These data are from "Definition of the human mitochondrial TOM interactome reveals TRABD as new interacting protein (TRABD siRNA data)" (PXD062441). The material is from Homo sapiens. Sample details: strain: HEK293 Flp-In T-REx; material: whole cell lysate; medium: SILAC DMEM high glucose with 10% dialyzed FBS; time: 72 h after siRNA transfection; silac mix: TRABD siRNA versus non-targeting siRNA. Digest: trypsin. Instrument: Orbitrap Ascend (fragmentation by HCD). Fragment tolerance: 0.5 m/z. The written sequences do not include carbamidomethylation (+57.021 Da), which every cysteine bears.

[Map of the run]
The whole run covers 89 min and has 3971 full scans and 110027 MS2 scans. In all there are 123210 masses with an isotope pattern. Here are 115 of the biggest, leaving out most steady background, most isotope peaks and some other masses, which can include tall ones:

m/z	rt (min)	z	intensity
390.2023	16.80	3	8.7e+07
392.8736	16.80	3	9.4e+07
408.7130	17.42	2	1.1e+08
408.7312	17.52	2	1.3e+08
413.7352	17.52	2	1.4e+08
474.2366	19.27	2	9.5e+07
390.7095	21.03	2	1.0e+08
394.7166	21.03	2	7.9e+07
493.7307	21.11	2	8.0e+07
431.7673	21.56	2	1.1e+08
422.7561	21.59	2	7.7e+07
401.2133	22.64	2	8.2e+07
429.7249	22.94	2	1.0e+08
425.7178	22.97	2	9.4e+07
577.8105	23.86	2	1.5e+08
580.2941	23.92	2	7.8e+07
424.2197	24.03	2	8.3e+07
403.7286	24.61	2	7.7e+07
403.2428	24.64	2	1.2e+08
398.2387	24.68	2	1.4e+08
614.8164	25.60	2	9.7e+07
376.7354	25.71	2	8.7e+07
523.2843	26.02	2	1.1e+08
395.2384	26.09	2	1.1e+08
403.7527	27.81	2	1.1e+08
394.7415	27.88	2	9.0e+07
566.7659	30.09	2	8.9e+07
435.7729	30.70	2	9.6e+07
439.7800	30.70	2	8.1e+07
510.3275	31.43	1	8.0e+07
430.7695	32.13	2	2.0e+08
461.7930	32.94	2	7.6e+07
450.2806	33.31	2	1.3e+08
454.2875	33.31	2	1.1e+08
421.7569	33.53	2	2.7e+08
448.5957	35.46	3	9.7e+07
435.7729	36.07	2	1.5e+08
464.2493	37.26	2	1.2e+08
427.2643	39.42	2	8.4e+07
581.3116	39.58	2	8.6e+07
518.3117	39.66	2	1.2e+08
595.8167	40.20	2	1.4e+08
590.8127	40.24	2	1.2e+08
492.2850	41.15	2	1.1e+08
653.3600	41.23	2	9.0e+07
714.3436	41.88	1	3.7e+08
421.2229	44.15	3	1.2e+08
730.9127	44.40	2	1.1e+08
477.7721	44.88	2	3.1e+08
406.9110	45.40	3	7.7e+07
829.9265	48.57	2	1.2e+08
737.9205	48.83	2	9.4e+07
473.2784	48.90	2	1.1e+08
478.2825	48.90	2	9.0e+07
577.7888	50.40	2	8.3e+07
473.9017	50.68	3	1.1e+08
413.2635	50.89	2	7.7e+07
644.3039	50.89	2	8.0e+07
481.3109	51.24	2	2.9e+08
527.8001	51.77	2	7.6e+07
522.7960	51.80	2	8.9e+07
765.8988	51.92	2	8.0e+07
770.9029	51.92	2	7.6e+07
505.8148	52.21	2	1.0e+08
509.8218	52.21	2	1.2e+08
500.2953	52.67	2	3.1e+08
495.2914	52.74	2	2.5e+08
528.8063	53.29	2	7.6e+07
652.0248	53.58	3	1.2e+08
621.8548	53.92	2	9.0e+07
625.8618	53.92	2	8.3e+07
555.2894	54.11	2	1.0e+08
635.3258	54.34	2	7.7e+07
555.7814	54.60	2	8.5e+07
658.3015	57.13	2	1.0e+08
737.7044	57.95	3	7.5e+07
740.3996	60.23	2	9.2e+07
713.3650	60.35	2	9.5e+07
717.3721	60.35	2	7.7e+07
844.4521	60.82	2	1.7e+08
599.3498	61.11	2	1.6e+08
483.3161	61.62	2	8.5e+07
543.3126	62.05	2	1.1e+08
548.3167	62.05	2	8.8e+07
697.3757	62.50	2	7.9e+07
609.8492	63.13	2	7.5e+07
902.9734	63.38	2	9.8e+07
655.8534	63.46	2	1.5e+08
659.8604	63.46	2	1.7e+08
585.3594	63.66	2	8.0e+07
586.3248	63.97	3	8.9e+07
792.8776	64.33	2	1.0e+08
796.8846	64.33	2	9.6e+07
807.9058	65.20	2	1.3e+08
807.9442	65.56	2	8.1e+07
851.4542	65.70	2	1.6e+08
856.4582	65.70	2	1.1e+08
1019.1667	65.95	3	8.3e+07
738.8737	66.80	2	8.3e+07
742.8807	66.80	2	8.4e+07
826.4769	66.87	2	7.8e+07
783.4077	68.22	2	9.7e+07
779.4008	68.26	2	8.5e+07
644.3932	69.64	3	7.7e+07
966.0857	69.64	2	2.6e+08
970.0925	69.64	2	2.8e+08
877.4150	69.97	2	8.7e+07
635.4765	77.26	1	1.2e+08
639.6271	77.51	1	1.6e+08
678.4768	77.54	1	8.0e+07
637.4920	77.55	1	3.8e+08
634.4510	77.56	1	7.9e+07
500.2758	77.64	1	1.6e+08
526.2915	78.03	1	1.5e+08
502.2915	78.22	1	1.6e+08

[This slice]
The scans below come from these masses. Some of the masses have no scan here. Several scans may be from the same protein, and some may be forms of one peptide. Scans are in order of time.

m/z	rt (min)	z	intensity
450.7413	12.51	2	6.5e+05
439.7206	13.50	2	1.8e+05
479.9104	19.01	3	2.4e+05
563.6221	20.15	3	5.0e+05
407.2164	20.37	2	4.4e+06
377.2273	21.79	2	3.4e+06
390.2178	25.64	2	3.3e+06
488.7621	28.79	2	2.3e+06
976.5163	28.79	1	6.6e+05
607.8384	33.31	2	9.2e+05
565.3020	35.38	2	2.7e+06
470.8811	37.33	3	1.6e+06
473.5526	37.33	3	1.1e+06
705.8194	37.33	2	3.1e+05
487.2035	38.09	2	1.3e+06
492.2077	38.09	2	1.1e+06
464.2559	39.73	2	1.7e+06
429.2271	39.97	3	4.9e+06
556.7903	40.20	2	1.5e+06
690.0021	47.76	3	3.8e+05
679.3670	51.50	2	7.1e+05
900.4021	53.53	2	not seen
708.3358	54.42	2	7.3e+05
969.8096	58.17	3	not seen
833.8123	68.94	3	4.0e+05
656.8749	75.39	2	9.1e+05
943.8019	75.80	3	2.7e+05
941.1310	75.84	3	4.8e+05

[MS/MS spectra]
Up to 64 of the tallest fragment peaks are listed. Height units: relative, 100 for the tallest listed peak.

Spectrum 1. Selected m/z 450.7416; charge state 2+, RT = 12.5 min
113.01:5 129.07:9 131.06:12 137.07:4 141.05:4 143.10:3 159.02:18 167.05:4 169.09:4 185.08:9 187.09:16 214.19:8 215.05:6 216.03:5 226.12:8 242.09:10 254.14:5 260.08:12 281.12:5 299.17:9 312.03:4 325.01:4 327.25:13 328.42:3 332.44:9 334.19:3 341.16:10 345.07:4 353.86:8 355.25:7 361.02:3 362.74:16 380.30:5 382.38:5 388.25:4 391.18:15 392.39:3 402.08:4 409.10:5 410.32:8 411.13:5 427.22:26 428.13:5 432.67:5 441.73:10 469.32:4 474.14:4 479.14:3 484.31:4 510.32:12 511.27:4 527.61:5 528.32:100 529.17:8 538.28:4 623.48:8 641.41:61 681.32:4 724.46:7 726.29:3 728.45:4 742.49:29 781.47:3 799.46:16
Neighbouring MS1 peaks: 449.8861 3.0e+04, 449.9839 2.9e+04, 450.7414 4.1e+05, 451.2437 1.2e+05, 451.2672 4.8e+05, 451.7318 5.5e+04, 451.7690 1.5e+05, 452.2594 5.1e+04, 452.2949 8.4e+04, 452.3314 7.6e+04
Peak identities:
185.08 y1 +R[Label:13C(6)15N(4)]
299.17 y2 +N
427.22 y3 +Q
528.32 y4 +T
641.41 y5 +L
742.49 y6 +T
799.46 y7 +G
159.02 b2 +TG
260.08 b3 +T
281.12 y2-H2O
510.32 y4-H2O
724.46 y6-H2O
362.74 y6-H2O(2+)
781.47 y7-H2O
391.18 y7-H2O(2+)
141.05 b2-H2O
242.09 b3-H2O
355.25 b4-H2O
131.06 a2
441.73 precursor-H2O(2+)
428.13 y3 isotope
529.17 y4 isotope
Possible sequences:
#1 TGTLTQNR[Label:13C(6)15N(4)] | confident, 99%

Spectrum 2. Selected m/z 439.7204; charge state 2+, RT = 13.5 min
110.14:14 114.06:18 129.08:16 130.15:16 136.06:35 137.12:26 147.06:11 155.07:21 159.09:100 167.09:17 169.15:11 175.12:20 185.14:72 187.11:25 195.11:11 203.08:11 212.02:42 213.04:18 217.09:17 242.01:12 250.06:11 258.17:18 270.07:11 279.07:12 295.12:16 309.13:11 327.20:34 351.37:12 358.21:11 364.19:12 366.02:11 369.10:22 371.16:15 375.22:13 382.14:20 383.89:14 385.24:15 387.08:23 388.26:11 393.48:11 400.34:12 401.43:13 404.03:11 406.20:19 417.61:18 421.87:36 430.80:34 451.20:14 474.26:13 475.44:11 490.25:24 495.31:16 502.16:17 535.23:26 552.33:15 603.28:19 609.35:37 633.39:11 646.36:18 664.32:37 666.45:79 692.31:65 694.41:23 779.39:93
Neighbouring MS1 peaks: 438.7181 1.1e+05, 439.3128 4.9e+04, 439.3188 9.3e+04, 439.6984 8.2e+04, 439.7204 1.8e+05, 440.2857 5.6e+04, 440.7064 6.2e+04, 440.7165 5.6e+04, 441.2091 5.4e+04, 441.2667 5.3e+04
Peak identities:
495.31 y5
552.33 y6 +G
609.35 y7 +G
666.45 y8 +G
270.07 b3 +DPG
327.20 b4 +G
694.41 b9
195.11 b2-H2O
309.13 b4-H2O
185.14 y1 or a2
430.80 precursor-H2O(2+)
Possible sequences:
#1 DPGGGGGPVR[Label:13C(6)15N(4)] | confident, 99%

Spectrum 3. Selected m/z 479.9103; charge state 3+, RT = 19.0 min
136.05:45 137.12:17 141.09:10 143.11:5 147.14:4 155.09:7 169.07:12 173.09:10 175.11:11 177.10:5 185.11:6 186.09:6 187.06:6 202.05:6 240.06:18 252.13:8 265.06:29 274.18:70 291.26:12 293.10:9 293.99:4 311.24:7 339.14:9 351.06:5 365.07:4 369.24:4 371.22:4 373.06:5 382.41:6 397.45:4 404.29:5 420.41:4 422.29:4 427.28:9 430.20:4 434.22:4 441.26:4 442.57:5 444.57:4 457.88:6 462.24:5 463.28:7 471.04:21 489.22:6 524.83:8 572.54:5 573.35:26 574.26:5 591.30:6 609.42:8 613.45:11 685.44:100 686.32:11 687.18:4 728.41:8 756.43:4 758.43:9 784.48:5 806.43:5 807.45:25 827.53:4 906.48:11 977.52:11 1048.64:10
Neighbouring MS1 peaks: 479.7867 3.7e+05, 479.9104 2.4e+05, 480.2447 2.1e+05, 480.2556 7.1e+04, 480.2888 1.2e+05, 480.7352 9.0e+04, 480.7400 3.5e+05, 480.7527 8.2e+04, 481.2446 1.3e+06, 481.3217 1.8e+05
Peak identities:
155.09 y1 +K[Label:13C(6)15N(2)]
291.26 y2 +K[Label:13C(6)15N(2)]
463.28 y4 +GD
591.30 y5 +Q
807.45 y7 +SE
404.29 y7(2+)
906.48 y8 +V
977.52 y9 +A
489.22 y9(2+)
1048.64 y10 +A
524.83 y10(2+)
293.10 b2 +YE
274.18 y2-NH3
265.06 a2
573.35 y11(2+) or y5-H2O
136.05 imm Y
Possible sequences:
#1 YEPAAVSEQGDK[Label:13C(6)15N(2)]K[Label:13C(6)15N(2)] | confident, 99%

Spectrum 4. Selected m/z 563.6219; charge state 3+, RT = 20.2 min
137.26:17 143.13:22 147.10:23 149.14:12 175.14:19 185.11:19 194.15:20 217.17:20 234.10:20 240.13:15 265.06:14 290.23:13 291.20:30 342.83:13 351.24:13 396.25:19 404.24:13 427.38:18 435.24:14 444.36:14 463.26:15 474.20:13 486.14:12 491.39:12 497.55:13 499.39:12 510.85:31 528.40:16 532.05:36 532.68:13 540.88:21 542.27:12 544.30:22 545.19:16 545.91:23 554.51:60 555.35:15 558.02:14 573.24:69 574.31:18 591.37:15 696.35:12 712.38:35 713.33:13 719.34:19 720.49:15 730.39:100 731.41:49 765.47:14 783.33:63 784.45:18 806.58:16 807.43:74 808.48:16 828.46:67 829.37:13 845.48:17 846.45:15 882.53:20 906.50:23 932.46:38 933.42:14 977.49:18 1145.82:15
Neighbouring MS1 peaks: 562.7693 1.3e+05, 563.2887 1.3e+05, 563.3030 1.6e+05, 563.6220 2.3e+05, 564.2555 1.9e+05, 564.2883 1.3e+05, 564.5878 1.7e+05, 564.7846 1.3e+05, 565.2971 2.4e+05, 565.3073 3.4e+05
Against scan 3, the neutral mass is about 251.13 Da heavier. Recurring here: scan 3's y2, y4, y5, y7, y7(2+), y8 and y9. Moved by the same mass: scan 3's b2 to 544.30 (b4 here).
Peak identities:
291.20 y2 +K[Label:13C(6)15N(2)]K[Label:13C(6)15N(2)]
463.26 y4 +GD
591.37 y5 +Q
807.43 y7 +SE
404.24 y7(2+)
906.50 y8 +V
977.49 y9 +A
573.24 y11(2+) +PA
719.34 y13(2+) +YE
544.30 b4
712.38 b6 +PA
783.33 b7 +A
882.53 b8 +V
234.10 b2-H2O
540.88 b10-H2O(2+)
713.33 b6 isotope
784.45 b7 isotope
808.48 y7 isotope
Possible sequences:
#1 DK[Label:13C(6)15N(2)]YEPAAVSEQGDK[Label:13C(6)15N(2)]K[Label:13C(6)15N(2)] | confident, 99%

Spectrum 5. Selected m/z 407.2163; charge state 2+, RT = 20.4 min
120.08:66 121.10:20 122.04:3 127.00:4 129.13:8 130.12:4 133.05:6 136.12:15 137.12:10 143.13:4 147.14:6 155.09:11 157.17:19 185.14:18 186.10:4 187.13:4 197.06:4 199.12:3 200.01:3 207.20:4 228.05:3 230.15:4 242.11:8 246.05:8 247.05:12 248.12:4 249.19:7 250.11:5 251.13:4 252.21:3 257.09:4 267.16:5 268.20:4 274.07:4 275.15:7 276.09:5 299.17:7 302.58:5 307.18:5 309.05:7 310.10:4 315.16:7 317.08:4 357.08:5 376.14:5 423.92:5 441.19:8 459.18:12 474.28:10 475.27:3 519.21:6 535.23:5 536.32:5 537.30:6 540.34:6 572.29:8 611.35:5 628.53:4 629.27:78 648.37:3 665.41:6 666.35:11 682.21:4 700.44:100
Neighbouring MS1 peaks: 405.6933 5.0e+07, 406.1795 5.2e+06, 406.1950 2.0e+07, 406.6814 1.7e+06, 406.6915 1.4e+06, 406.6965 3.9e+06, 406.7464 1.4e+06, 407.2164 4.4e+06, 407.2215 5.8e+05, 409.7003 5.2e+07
Peak identities:
299.17 y2 +NR[Label:13C(6)15N(4)]
459.18 y3 +C
572.29 y4 +L
629.27 y5 +G
700.44 y6 +A
242.11 b3 +IAG
441.19 y3-H2O
157.17 a2
185.14 y1 or b2
Possible sequences:
#1 IAGLCNR[Label:13C(6)15N(4)] | confident, 99%

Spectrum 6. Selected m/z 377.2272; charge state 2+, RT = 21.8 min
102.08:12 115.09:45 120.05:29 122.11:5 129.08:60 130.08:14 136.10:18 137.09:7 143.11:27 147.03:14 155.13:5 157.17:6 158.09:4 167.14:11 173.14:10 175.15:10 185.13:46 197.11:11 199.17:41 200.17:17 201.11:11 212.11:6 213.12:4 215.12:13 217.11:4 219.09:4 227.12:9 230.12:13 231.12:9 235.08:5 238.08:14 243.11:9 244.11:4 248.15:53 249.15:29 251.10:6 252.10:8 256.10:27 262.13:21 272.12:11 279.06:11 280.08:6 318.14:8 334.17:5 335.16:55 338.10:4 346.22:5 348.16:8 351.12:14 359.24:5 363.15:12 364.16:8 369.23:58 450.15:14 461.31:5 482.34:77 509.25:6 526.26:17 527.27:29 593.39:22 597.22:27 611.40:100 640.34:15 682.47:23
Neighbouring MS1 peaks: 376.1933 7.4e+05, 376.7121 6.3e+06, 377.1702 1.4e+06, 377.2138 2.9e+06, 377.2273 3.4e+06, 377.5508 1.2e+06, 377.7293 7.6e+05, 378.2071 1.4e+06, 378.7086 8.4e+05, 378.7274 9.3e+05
Peak identities:
185.13 y1 +R[Label:13C(6)15N(4)]
256.10 y2 +A
369.23 y3 +L
482.34 y4 +I
611.40 y5 +E
682.47 y6 +A
143.11 b2 +AA
272.12 b3 +E
167.14 y1-H2O
238.08 y2-H2O
593.39 y5-H2O
115.09 a2
Possible sequences:
#1 AAEILAR[Label:13C(6)15N(4)] | likely, 80%
#2 AAELLAR[Label:13C(6)15N(4)] | unlikely, 20%

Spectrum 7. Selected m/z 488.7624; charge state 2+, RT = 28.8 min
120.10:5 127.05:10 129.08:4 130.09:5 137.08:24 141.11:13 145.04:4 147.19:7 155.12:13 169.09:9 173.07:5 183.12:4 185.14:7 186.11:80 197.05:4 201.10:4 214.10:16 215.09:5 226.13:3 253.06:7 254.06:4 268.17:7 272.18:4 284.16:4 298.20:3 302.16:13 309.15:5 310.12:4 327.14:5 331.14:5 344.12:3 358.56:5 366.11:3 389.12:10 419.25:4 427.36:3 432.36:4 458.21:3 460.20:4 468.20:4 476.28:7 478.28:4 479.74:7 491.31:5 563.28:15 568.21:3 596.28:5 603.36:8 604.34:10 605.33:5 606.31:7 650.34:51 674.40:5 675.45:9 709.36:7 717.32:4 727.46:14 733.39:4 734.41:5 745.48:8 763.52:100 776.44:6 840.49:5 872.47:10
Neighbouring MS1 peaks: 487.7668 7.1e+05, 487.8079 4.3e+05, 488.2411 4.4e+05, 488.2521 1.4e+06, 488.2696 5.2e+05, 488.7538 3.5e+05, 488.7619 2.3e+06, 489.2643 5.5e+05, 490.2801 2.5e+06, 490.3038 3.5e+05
Peak identities:
155.12 y1 +K[Label:13C(6)15N(2)]
302.16 y2 +F
389.12 y3 +S
476.28 y4 +S
563.28 y5 +S
650.34 y6 +S
763.52 y7 +I
214.10 b2 +NV
327.14 b3 +I
675.45 b7
137.08 y1-H2O
284.16 y2-H2O
458.21 y4-H2O
745.48 y7-H2O
197.05 b2-NH3
309.15 b3-H2O
186.11 a2
120.10 imm F
Possible sequences:
#1 NVISSSSFK[Label:13C(6)15N(2)] | confident, 99%

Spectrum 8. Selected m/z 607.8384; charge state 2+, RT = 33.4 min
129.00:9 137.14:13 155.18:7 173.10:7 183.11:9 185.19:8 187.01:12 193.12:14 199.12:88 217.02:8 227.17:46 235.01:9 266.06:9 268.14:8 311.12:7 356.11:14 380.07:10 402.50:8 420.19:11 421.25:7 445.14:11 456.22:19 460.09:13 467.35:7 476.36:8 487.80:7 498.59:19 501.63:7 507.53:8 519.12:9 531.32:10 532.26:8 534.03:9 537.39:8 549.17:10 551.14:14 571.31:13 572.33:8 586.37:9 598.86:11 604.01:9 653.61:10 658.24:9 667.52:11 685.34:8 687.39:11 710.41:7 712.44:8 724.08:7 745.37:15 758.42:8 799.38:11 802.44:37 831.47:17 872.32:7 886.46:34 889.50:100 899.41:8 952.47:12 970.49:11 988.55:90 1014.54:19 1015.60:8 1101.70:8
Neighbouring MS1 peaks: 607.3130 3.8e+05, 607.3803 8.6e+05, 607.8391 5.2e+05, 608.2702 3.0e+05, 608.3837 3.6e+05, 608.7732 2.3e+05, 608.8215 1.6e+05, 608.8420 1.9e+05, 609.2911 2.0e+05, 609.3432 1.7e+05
Peak identities:
155.18 y1 +K[Label:13C(6)15N(2)]
268.14 y2 +L
456.22 y4 +ST
571.31 y5 +D
658.24 y6 +S
745.37 y7 +S
802.44 y8 +G
889.50 y9 +S
445.14 y9(2+)
988.55 y10 +V
1101.70 y11 +L
227.17 b2 +LL
137.14 y1-H2O
872.32 y9-NH3
970.49 y10-H2O
199.12 a2
598.86 precursor-H2O(2+)
Possible sequences:
#1 LLVSGSSDSTLK[Label:13C(6)15N(2)] | confident, 99%

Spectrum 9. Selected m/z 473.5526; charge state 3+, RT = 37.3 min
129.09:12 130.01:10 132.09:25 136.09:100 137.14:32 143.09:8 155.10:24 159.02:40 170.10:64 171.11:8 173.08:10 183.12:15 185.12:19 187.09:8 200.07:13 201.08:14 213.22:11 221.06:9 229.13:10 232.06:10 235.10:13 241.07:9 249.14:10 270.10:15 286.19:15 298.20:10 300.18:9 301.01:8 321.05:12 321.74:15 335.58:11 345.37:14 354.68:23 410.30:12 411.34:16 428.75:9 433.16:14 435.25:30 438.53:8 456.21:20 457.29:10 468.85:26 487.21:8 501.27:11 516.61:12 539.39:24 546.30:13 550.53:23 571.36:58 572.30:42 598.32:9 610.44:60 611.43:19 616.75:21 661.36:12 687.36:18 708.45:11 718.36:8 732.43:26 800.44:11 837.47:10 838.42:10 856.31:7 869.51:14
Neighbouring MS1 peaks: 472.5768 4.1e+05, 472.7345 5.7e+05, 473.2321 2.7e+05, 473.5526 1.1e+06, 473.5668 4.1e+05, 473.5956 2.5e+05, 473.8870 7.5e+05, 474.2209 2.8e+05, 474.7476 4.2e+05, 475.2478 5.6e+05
Peak identities:
155.10 y1 +K[Label:13C(6)15N(2)]
270.10 y2 +D
433.16 y3 +Y
546.30 y4 +I
661.36 y5 +D
732.43 y6 +A
869.51 y7 +H
435.25 y7(2+)
616.75 y10(2+) +AEY
687.36 b5
136.09 imm Y
159.02 imm W
Possible sequences:
#1 WAEYHADIYDK[Label:13C(6)15N(2)] | confident, 99%

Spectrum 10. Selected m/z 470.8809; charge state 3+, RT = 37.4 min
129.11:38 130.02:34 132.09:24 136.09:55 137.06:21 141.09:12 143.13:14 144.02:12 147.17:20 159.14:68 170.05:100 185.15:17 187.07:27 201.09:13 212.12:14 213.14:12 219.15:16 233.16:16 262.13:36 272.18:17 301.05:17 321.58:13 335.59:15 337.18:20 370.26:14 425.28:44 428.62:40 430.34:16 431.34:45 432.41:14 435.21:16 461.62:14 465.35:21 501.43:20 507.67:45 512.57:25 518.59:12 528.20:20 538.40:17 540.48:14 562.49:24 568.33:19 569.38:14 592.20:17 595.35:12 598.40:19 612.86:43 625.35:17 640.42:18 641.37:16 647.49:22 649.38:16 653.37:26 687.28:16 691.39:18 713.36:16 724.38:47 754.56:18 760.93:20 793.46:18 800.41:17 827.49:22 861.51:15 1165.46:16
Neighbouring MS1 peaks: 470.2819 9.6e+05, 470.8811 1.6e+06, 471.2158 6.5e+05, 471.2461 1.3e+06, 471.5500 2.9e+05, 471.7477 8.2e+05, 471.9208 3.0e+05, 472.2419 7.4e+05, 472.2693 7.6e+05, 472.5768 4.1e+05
Compared with scan 9, the neutral mass is about 8.02 Da lighter. Recurring here: scan 9's b5. Moved by the same mass: that scan's y1 to 147.17, y2 to 262.13, y3 to 425.28, y4 to 538.40, y5 to 653.37.
Peak identities:
147.17 y1 +K
262.13 y2 +D
425.28 y3 +Y
538.40 y4 +I
653.37 y5 +D
724.38 y6 +A
861.51 y7 +H
431.34 y7(2+)
612.86 y10(2+) +AEY
687.28 b5
129.11 y1-H2O
136.09 imm Y
159.14 imm W
Possible sequences:
#1 WAEYHADIYDK | confident, 99%

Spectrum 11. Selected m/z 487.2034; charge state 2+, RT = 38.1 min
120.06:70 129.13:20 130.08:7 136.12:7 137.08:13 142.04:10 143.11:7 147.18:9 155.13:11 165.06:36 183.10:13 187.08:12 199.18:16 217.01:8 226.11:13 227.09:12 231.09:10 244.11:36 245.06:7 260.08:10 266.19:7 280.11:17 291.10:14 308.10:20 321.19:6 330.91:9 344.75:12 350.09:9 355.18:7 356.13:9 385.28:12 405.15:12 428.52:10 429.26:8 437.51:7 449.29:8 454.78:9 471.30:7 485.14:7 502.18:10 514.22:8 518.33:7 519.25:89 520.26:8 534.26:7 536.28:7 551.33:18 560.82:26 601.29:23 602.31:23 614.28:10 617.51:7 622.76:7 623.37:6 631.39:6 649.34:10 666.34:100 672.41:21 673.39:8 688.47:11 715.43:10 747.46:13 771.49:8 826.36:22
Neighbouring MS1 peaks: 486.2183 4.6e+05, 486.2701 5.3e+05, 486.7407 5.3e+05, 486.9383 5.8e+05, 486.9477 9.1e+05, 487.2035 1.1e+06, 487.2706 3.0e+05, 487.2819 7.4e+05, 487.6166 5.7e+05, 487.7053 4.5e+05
Peak identities:
519.25 y4
666.34 y5 +F
826.36 y6 +C
308.10 b2 +FC
244.11 y2-H2O
502.18 y4-NH3
649.34 y5-NH3
534.26 b4-H2O
280.11 a2
520.26 y4 isotope
Possible sequences:
#1 FCFPCSR | likely, 80%

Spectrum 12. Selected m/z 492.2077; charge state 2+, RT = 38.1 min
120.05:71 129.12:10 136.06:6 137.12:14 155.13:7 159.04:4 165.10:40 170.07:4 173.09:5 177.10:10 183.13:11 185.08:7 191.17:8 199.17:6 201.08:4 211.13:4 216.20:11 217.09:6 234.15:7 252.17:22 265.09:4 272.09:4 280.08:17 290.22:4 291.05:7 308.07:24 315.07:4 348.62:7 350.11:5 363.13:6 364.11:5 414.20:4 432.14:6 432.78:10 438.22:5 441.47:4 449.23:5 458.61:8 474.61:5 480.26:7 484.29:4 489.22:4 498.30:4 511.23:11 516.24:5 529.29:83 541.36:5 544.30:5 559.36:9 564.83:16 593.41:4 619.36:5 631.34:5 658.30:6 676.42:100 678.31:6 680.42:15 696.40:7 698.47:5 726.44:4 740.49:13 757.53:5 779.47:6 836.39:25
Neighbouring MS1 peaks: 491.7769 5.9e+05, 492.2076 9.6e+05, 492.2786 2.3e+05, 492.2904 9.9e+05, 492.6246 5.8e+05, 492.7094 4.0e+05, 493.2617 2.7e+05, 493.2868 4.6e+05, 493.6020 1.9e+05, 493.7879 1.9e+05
Peak identities:
185.08 y1 +R[Label:13C(6)15N(4)]
272.09 y2 +S
432.14 y3 +C
529.29 y4 +P
676.42 y5 +F
836.39 y6 +C
308.07 b2 +FC
414.20 y3-H2O
511.23 y4-H2O
658.30 y5-H2O
290.22 b2-H2O
280.08 a2
Possible sequences:
#1 FCFPCSR[Label:13C(6)15N(4)] | confident, 99%

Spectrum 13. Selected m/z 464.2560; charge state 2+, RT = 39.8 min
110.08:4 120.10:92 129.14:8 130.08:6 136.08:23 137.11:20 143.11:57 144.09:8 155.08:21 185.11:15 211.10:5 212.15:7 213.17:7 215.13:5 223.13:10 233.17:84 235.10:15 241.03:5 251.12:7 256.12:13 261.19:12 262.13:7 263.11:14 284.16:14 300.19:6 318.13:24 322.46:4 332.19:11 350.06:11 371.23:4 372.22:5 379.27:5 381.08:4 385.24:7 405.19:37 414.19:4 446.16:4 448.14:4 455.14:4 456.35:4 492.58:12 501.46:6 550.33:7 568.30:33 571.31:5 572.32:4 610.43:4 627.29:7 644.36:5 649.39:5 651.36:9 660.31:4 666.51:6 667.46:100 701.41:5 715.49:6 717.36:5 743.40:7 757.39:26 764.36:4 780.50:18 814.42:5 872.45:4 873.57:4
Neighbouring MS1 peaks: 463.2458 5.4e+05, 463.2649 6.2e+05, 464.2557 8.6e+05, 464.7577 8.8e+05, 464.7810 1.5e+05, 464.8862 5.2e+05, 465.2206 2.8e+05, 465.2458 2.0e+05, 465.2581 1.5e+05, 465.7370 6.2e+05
Peak identities:
155.08 y1 +K[Label:13C(6)15N(2)]
318.13 y2 +Y
405.19 y3 +S
568.30 y4 +Y
667.46 y5 +V
780.50 y6 +I
261.19 b2 +FI
610.43 b5 +VYS
300.19 y2-H2O
550.33 y4-H2O
649.39 y5-H2O
233.17 a2
332.19 a3
136.08 imm Y
Possible sequences:
#1 FIVYSYK[Label:13C(6)15N(2)] | confident, 99%

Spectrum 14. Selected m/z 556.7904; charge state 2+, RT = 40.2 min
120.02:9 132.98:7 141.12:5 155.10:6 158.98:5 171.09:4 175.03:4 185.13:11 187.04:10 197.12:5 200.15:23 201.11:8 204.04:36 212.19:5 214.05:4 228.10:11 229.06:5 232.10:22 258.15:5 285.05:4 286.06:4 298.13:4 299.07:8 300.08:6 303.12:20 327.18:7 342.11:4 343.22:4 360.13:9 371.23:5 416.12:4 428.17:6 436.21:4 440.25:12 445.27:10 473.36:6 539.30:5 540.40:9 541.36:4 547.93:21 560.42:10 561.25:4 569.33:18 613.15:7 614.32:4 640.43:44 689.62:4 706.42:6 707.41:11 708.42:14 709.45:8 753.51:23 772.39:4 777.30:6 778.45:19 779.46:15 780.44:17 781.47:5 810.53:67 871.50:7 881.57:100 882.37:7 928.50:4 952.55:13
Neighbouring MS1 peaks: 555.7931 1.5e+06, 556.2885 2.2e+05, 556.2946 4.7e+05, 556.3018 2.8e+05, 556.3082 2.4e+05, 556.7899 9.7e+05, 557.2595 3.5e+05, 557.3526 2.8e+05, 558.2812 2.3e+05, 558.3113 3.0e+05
Peak identities:
185.13 y1 +R[Label:13C(6)15N(4)]
327.18 y3 +AA
440.25 y4 +L
569.33 y5 +E
640.43 y6 +A
753.51 y7 +L
810.53 y8 +G
881.57 y9 +A
952.55 y10 +A
232.10 b2 +CA
303.12 b3 +A
360.13 b4 +G
473.36 b5 +L
928.50 b10
214.05 b2-H2O
342.11 b4-H2O
132.98 a1
204.04 a2
445.27 a5
547.93 precursor-H2O(2+)
882.37 y9 isotope
Possible sequences:
#1 CAAGLAELAAR[Label:13C(6)15N(4)] | confident, 99%

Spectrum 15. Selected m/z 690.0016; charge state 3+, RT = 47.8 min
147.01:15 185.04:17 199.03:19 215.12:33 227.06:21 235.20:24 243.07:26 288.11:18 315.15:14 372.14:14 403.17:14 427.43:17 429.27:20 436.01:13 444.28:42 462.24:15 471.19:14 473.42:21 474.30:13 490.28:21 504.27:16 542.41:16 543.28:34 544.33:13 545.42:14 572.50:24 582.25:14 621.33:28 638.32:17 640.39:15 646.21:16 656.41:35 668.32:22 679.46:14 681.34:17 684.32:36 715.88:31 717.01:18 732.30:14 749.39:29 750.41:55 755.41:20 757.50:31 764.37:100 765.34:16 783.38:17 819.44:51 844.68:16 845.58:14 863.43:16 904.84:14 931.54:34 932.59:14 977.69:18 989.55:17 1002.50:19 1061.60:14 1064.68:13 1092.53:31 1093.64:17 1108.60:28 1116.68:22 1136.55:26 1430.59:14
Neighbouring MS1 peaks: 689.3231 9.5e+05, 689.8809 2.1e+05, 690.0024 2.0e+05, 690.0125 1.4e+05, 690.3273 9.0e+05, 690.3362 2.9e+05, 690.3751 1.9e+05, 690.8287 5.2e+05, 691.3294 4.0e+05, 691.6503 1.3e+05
Peak identities:
185.04 y1 +R[Label:13C(6)15N(4)]
429.27 y3 +PF
215.12 y3(2+)
646.21 y5 +GC
783.38 y6 +H
1061.60 y8 +DY
1430.59 y12
715.88 y12(2+)
764.37 y13(2+) +P
227.06 b2 +II
427.43 b4 +LS
638.32 b6 +NP
315.15 y2-NH3
621.33 b6-NH3
989.55 b10-H2O
684.32 precursor-H2O(3+)
Possible sequences:
#1 IILSNPPSQGDYHGCPFR[Label:13C(6)15N(4)] | confident, 99%

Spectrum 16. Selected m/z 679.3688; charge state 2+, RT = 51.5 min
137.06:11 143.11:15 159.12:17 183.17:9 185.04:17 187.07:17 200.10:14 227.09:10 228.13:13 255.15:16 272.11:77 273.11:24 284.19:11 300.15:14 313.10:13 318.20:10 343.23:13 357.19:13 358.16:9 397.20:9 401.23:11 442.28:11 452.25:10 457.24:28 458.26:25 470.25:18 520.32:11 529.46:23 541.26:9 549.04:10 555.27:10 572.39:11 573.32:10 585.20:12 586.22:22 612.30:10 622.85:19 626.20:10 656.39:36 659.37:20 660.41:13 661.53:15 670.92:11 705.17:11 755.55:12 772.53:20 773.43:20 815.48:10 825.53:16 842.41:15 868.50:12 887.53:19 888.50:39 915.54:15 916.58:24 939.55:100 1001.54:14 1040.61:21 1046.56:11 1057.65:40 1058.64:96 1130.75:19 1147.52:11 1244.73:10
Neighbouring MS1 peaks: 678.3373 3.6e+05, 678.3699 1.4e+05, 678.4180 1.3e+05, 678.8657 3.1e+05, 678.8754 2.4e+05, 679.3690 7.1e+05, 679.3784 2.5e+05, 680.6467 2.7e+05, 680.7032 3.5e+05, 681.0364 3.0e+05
Peak identities:
185.04 y1 +R[Label:13C(6)15N(4)]
313.10 y2 +Q
442.28 y3 +E
555.27 y4 +I
656.39 y5 +T
755.55 y6 +V
842.41 y7 +S
939.55 y8 +P
470.25 y8(2+)
1040.61 y9 +T
1244.73 y11 +GF
622.85 y11(2+)
318.20 b3 +LGF
916.58 b9
300.15 b3-H2O
401.23 b4-H2O
143.11 a2
888.50 a9
Possible sequences:
#1 LGFTPSVTIEQR[Label:13C(6)15N(4)] | confident, 99%

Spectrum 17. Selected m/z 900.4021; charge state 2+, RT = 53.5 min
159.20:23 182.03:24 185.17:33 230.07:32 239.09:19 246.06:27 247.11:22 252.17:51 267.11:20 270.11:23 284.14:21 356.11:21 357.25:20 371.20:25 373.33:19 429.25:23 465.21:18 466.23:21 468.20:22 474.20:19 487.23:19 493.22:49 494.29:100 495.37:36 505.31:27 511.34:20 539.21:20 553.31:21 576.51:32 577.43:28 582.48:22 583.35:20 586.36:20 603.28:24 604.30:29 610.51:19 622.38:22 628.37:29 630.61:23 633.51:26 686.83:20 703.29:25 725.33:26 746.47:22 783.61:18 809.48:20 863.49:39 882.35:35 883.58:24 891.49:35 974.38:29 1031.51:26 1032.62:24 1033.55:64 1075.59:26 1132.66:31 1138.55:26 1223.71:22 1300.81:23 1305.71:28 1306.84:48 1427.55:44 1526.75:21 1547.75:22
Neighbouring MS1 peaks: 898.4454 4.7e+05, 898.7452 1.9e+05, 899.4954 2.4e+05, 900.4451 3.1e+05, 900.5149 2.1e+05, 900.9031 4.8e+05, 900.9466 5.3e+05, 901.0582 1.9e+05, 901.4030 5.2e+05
Peak identities:
182.03 y1 +Y
239.09 y2 +G
539.21 y5 +AND
725.33 y6 +W
371.20 b3 +AK[Label:13C(6)15N(2)]Y
746.47 b6 +PDY
974.38 b8 +EV
1075.59 b9 +T
468.20 y4 or b4
891.49 precursor-H2O(2+)
159.20 imm W
Possible sequences:
#1 AK[Label:13C(6)15N(2)]YPDYEVTWANDGY | confident, 99%

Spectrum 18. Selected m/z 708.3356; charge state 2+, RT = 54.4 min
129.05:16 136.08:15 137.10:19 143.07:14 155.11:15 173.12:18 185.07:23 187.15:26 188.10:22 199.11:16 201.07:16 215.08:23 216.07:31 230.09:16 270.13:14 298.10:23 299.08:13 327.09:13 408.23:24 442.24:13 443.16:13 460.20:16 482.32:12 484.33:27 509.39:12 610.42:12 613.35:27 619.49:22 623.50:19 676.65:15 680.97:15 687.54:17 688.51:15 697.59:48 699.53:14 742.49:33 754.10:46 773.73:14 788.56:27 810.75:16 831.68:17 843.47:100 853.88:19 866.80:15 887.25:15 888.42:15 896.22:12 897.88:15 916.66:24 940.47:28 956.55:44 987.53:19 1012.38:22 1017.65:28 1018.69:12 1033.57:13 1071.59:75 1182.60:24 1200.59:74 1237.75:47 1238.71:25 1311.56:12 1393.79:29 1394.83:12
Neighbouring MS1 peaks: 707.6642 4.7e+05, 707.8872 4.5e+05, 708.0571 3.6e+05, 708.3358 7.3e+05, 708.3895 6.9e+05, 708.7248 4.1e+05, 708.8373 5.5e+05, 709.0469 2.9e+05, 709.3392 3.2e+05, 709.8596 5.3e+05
Peak identities:
185.07 y1 +R[Label:13C(6)15N(4)]
298.10 y2 +L
484.33 y3 +W
613.35 y4 +E
742.49 y5 +E
843.47 y6 +T
956.55 y7 +L
1071.59 y8 +D
1200.59 y9 +E
216.07 b2 +NT
460.20 b4 +ED
1182.60 y9-H2O
199.11 b2-NH3
327.09 b3-H2O
442.24 b4-H2O
443.16 b4-NH3
699.53 precursor-H2O(2+)
Possible sequences:
#1 NTEDLTEEWLR[Label:13C(6)15N(4)] | confident, 99%

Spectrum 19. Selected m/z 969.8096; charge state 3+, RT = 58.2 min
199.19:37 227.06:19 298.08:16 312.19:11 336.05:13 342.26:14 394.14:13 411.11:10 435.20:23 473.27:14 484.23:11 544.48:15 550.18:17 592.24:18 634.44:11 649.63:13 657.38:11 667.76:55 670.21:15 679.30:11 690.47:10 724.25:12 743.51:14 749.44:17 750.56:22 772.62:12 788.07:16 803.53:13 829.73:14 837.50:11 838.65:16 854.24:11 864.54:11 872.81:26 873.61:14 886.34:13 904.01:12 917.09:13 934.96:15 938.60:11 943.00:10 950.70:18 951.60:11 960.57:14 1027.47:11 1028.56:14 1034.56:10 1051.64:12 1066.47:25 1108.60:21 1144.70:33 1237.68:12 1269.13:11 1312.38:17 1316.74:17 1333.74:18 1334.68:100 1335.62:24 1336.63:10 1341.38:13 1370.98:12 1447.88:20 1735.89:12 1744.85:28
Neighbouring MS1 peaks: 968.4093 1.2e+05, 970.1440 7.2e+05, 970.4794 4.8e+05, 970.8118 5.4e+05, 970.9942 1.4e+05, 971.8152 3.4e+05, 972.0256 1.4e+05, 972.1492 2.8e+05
Peak identities:
435.20 y3 +NK[Label:13C(6)15N(2)]R[Label:13C(6)15N(4)]
750.56 y6 +TVD
950.70 y8 +SL
1051.64 y9 +T
1108.60 y10 +G
1237.68 y11 +E
1334.68 y12 +P
667.76 y12(2+)
1447.88 y13 +L
724.25 y13(2+)
1744.85 y16 +PAE
872.81 y16(2+)
1066.47 y19(2+) +EEE
1144.70 y21(2+) +GV
1341.38 y24(2+) +DDY
227.06 b2 +LI
342.26 b3 +D
1316.74 y12-H2O
199.19 a2
592.24 a5
550.18 y4 or y15(3+)
1034.56 b9 or y9-NH3
951.60 y8 isotope
1335.62 y12 isotope
Possible sequences:
#1 LIDDYGVEEEPAELPEGTSLTVDNK[Label:13C(6)15N(2)]R[Label:13C(6)15N(4)] | confident, 99%

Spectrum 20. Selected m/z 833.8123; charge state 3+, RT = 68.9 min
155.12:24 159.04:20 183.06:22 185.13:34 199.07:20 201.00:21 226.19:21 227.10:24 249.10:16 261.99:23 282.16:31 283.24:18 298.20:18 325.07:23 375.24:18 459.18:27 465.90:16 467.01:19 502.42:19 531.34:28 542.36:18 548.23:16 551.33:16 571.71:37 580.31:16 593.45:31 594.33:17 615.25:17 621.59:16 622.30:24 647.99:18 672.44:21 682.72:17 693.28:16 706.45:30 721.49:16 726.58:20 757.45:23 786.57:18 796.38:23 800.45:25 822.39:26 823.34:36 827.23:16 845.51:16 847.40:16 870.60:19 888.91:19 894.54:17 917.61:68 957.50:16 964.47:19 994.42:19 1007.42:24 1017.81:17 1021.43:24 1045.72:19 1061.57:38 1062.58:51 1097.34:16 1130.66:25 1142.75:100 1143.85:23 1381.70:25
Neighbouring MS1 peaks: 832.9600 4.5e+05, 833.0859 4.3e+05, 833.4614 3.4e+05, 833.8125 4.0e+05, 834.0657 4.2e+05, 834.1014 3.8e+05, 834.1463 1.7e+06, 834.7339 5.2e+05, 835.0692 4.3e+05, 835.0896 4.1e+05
Peak identities:
185.13 y1 +R[Label:13C(6)15N(4)]
298.20 y2 +L
593.45 y5 +PVV
721.49 y6 +Q
917.61 y8 +PV
1045.72 y10 +GA
1142.75 y11 +P
571.71 y11(2+)
800.45 y22(3+)
261.99 b2 +TC
375.24 b3 +L
1143.85 y11 isotope
Possible sequences:
#1 TCLITFK[Label:13C(6)15N(2)]PGAFIPGAPVQPVVLR[Label:13C(6)15N(4)] | confident, 99%

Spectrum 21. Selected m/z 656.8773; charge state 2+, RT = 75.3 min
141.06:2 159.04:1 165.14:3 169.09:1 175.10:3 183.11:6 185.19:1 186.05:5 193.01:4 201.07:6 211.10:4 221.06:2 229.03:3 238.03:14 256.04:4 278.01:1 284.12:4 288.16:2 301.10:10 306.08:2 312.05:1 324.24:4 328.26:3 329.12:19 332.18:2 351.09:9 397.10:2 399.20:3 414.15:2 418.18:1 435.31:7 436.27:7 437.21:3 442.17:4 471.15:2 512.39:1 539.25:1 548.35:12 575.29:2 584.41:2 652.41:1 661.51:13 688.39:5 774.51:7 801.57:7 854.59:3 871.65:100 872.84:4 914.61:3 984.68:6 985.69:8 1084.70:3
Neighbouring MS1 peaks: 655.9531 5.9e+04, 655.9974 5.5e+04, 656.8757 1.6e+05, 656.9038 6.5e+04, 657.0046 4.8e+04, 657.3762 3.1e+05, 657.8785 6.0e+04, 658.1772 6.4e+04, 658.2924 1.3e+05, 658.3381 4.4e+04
Peak identities:
185.19 y1 +R[Label:13C(6)15N(4)]
332.18 y2 +F
575.29 y4 +NE
688.39 y5 +L
801.57 y6 +I
914.61 y7 +I
985.69 y8 +A
1084.70 y9 +V
229.03 b2 +DI
328.26 b3 +V
399.20 b4 +A
512.39 b5 +I
211.10 b2-H2O
201.07 a2
Possible sequences:
#1 DIVAIILNEFR[Label:13C(6)15N(4)] | probable, 90%

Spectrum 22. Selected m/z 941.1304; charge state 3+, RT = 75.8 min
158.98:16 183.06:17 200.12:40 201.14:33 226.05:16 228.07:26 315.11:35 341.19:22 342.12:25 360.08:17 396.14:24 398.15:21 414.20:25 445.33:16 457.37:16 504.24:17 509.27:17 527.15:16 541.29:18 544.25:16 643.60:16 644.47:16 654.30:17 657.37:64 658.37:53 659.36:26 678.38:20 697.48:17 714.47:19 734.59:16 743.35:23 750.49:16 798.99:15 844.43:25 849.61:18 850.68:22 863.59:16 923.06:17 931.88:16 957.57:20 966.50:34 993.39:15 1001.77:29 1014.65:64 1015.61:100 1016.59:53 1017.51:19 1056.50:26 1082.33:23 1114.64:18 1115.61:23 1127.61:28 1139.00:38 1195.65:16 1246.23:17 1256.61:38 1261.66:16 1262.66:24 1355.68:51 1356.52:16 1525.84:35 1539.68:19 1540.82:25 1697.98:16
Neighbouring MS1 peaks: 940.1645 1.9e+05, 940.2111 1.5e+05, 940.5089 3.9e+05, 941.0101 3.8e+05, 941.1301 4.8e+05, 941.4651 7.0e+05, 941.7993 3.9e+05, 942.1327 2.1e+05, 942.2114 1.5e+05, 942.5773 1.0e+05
Peak identities:
315.11 y3 +PAK
743.35 y7
844.43 y8 +T
957.57 y9 +L
1056.50 y10 +V
1127.61 y11 +A
1256.61 y12 +E
1355.68 y13 +V
678.38 y13(2+)
1525.84 y15 +GI
509.27 y15(3+)
798.99 y16(2+) +A
1697.98 y17 +T
849.61 y17(2+)
923.06 y18(2+) +F
966.50 y19(2+) +S
1082.33 y21(2+) +CA
1139.00 y22(2+) +N
1195.65 y23(2+) +L
1246.23 y24(2+) +T
200.12 y2-H2O
226.05 b2-H2O
527.15 b5-H2O or y16-H2O(3+)
1356.52 y13 isotope
Possible sequences:
#1 ENSTLNCASFTAGIVEAVLTHSGFPAK | confident, 99%

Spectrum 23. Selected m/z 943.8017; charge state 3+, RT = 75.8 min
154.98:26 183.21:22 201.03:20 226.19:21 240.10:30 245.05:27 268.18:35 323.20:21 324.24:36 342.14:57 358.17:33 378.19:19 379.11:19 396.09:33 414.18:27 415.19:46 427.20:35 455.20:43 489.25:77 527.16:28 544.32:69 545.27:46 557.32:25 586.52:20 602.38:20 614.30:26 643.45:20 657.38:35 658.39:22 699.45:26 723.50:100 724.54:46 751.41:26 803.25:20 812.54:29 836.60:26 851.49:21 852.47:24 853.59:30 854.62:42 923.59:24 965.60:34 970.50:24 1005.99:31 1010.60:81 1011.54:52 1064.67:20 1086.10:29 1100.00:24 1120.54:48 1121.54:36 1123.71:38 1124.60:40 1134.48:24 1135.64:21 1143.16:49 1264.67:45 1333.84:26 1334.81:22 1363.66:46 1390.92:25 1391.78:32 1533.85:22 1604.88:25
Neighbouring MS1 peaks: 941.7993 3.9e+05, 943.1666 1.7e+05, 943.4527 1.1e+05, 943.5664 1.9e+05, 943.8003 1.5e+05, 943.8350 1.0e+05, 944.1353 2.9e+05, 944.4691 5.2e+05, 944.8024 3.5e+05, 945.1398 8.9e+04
Against scan 22, this peptide measures about 8.01 Da heavier. Shifted by that mass: that scan's y3 to 323.20, y7 to 751.41, y8 to 852.47, y9 to 965.60, y10 to 1064.67.
Peak identities:
154.98 y1 +K[Label:13C(6)15N(2)]
226.19 y2 +A
323.20 y3 +P
614.30 y6 +SGF
751.41 y7 +H
852.47 y8 +T
965.60 y9 +L
1064.67 y10 +V
1264.67 y12 +EA
1363.66 y13 +V
1533.85 y15 +GI
1604.88 y16 +A
803.25 y16(2+)
853.59 y17(2+) +T
970.50 y19(2+) +SF
1005.99 y20(2+) +A
1086.10 y21(2+) +C
1143.16 y22(2+) +N
1124.60 b10
414.18 b4-H2O
415.19 b4-NH3
527.16 y5 or b5-H2O
1100.00 b21-NH3(2+) or b21-H2O(2+)
Possible sequences:
#1 ENSTLNCASFTAGIVEAVLTHSGFPAK[Label:13C(6)15N(2)] | confident, 99%

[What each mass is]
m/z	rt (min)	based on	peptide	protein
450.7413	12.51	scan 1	TGTLTQNR[Label:13C(6)15N(4)]	ATP1A1 (or a close relative)
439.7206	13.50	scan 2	DPGGGGGPVR[Label:13C(6)15N(4)]	IRF2BP1
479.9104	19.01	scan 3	YEPAAVSEQGDK[Label:13C(6)15N(2)]K[Label:13C(6)15N(2)]	ATP1A1
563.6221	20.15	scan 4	DK[Label:13C(6)15N(2)]YEPAAVSEQGDK[Label:13C(6)15N(2)]K[Label:13C(6)15N(2)]	ATP1A1
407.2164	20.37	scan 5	IAGLCNR[Label:13C(6)15N(4)]	ATP1A1 (or a close relative)
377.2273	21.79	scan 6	AAEILAR[Label:13C(6)15N(4)] (I or L uncertain)	ATP1A1 (or a close relative)
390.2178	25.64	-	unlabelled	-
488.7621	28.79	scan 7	NVISSSSFK[Label:13C(6)15N(2)]	GPS1
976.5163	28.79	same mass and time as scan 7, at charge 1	NVISSSSFK[Label:13C(6)15N(2)]	GPS1
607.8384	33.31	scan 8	LLVSGSSDSTLK[Label:13C(6)15N(2)]	NLE1
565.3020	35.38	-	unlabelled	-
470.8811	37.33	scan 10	WAEYHADIYDK	PHPT1
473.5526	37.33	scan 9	WAEYHADIYDK[Label:13C(6)15N(2)]	PHPT1
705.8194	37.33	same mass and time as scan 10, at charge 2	WAEYHADIYDK	PHPT1
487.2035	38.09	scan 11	FCFPCSR (uncertain)	IRF2BP1 (or a close relative), if the peptide is right
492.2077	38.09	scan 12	FCFPCSR[Label:13C(6)15N(4)]	IRF2BP1 (or a close relative)
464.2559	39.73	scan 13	FIVYSYK[Label:13C(6)15N(2)]	GMFB
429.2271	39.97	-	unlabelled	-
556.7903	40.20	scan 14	CAAGLAELAAR[Label:13C(6)15N(4)]	GPS1
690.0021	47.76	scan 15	IILSNPPSQGDYHGCPFR[Label:13C(6)15N(4)]	PRIM2
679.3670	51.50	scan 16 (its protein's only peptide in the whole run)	LGFTPSVTIEQR[Label:13C(6)15N(4)]	TRRAP (rests on one peptide)
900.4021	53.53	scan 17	AK[Label:13C(6)15N(2)]YPDYEVTWANDGY	PHPT1
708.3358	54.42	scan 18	NTEDLTEEWLR[Label:13C(6)15N(4)]	GMFB
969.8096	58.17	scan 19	LIDDYGVEEEPAELPEGTSLTVDNK[Label:13C(6)15N(2)]R[Label:13C(6)15N(4)]	PURA
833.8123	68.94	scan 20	TCLITFK[Label:13C(6)15N(2)]PGAFIPGAPVQPVVLR[Label:13C(6)15N(4)]	LPCAT1
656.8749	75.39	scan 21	DIVAIILNEFR[Label:13C(6)15N(4)]	PRIM2
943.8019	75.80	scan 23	ENSTLNCASFTAGIVEAVLTHSGFPAK[Label:13C(6)15N(2)]	TRAPPC5
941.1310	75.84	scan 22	ENSTLNCASFTAGIVEAVLTHSGFPAK	TRAPPC5

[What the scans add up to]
- Scans 1, 3, 4, 5 and 6: 5 peptides of Sodium/potassium-transporting ATPase subunit alpha-1 (ATP1A1, P05023). These scans cover residues 8-22, 68-74, 378-385 and 424-430 of its 1023 residues. 3 of the peptides could also come from a close relative.
- Scans 2 and 12: 2 peptides of Interferon regulatory factor 2-binding protein 1 (IRF2BP1, Q8IU81). These scans cover residues 439-448 and 526-532 of its 584 residues. 1 of the peptides could also come from a close relative. Scan 11 may belong here too.
- Scans 7 and 14: 2 peptides of COP9 signalosome complex subunit 1 (GPS1, Q13098). These scans cover residues 251-261 and 309-317 of its 491 residues.
- Scans 9, 10 and 17: 2 peptides of 14 kDa phosphohistidine phosphatase (PHPT1, Q9NRX4). These scans cover residues 49-59 and 111-125 of its 125 residues.
- Scans 13 and 18: 2 peptides of Glia maturation factor beta (GMFB, P60983). These scans cover residues 68-74 and 125-135 of its 142 residues.
- Scans 15 and 21: 2 peptides of DNA primase large subunit (PRIM2, P49643). These scans cover residues 213-223 and 370-387 of its 509 residues.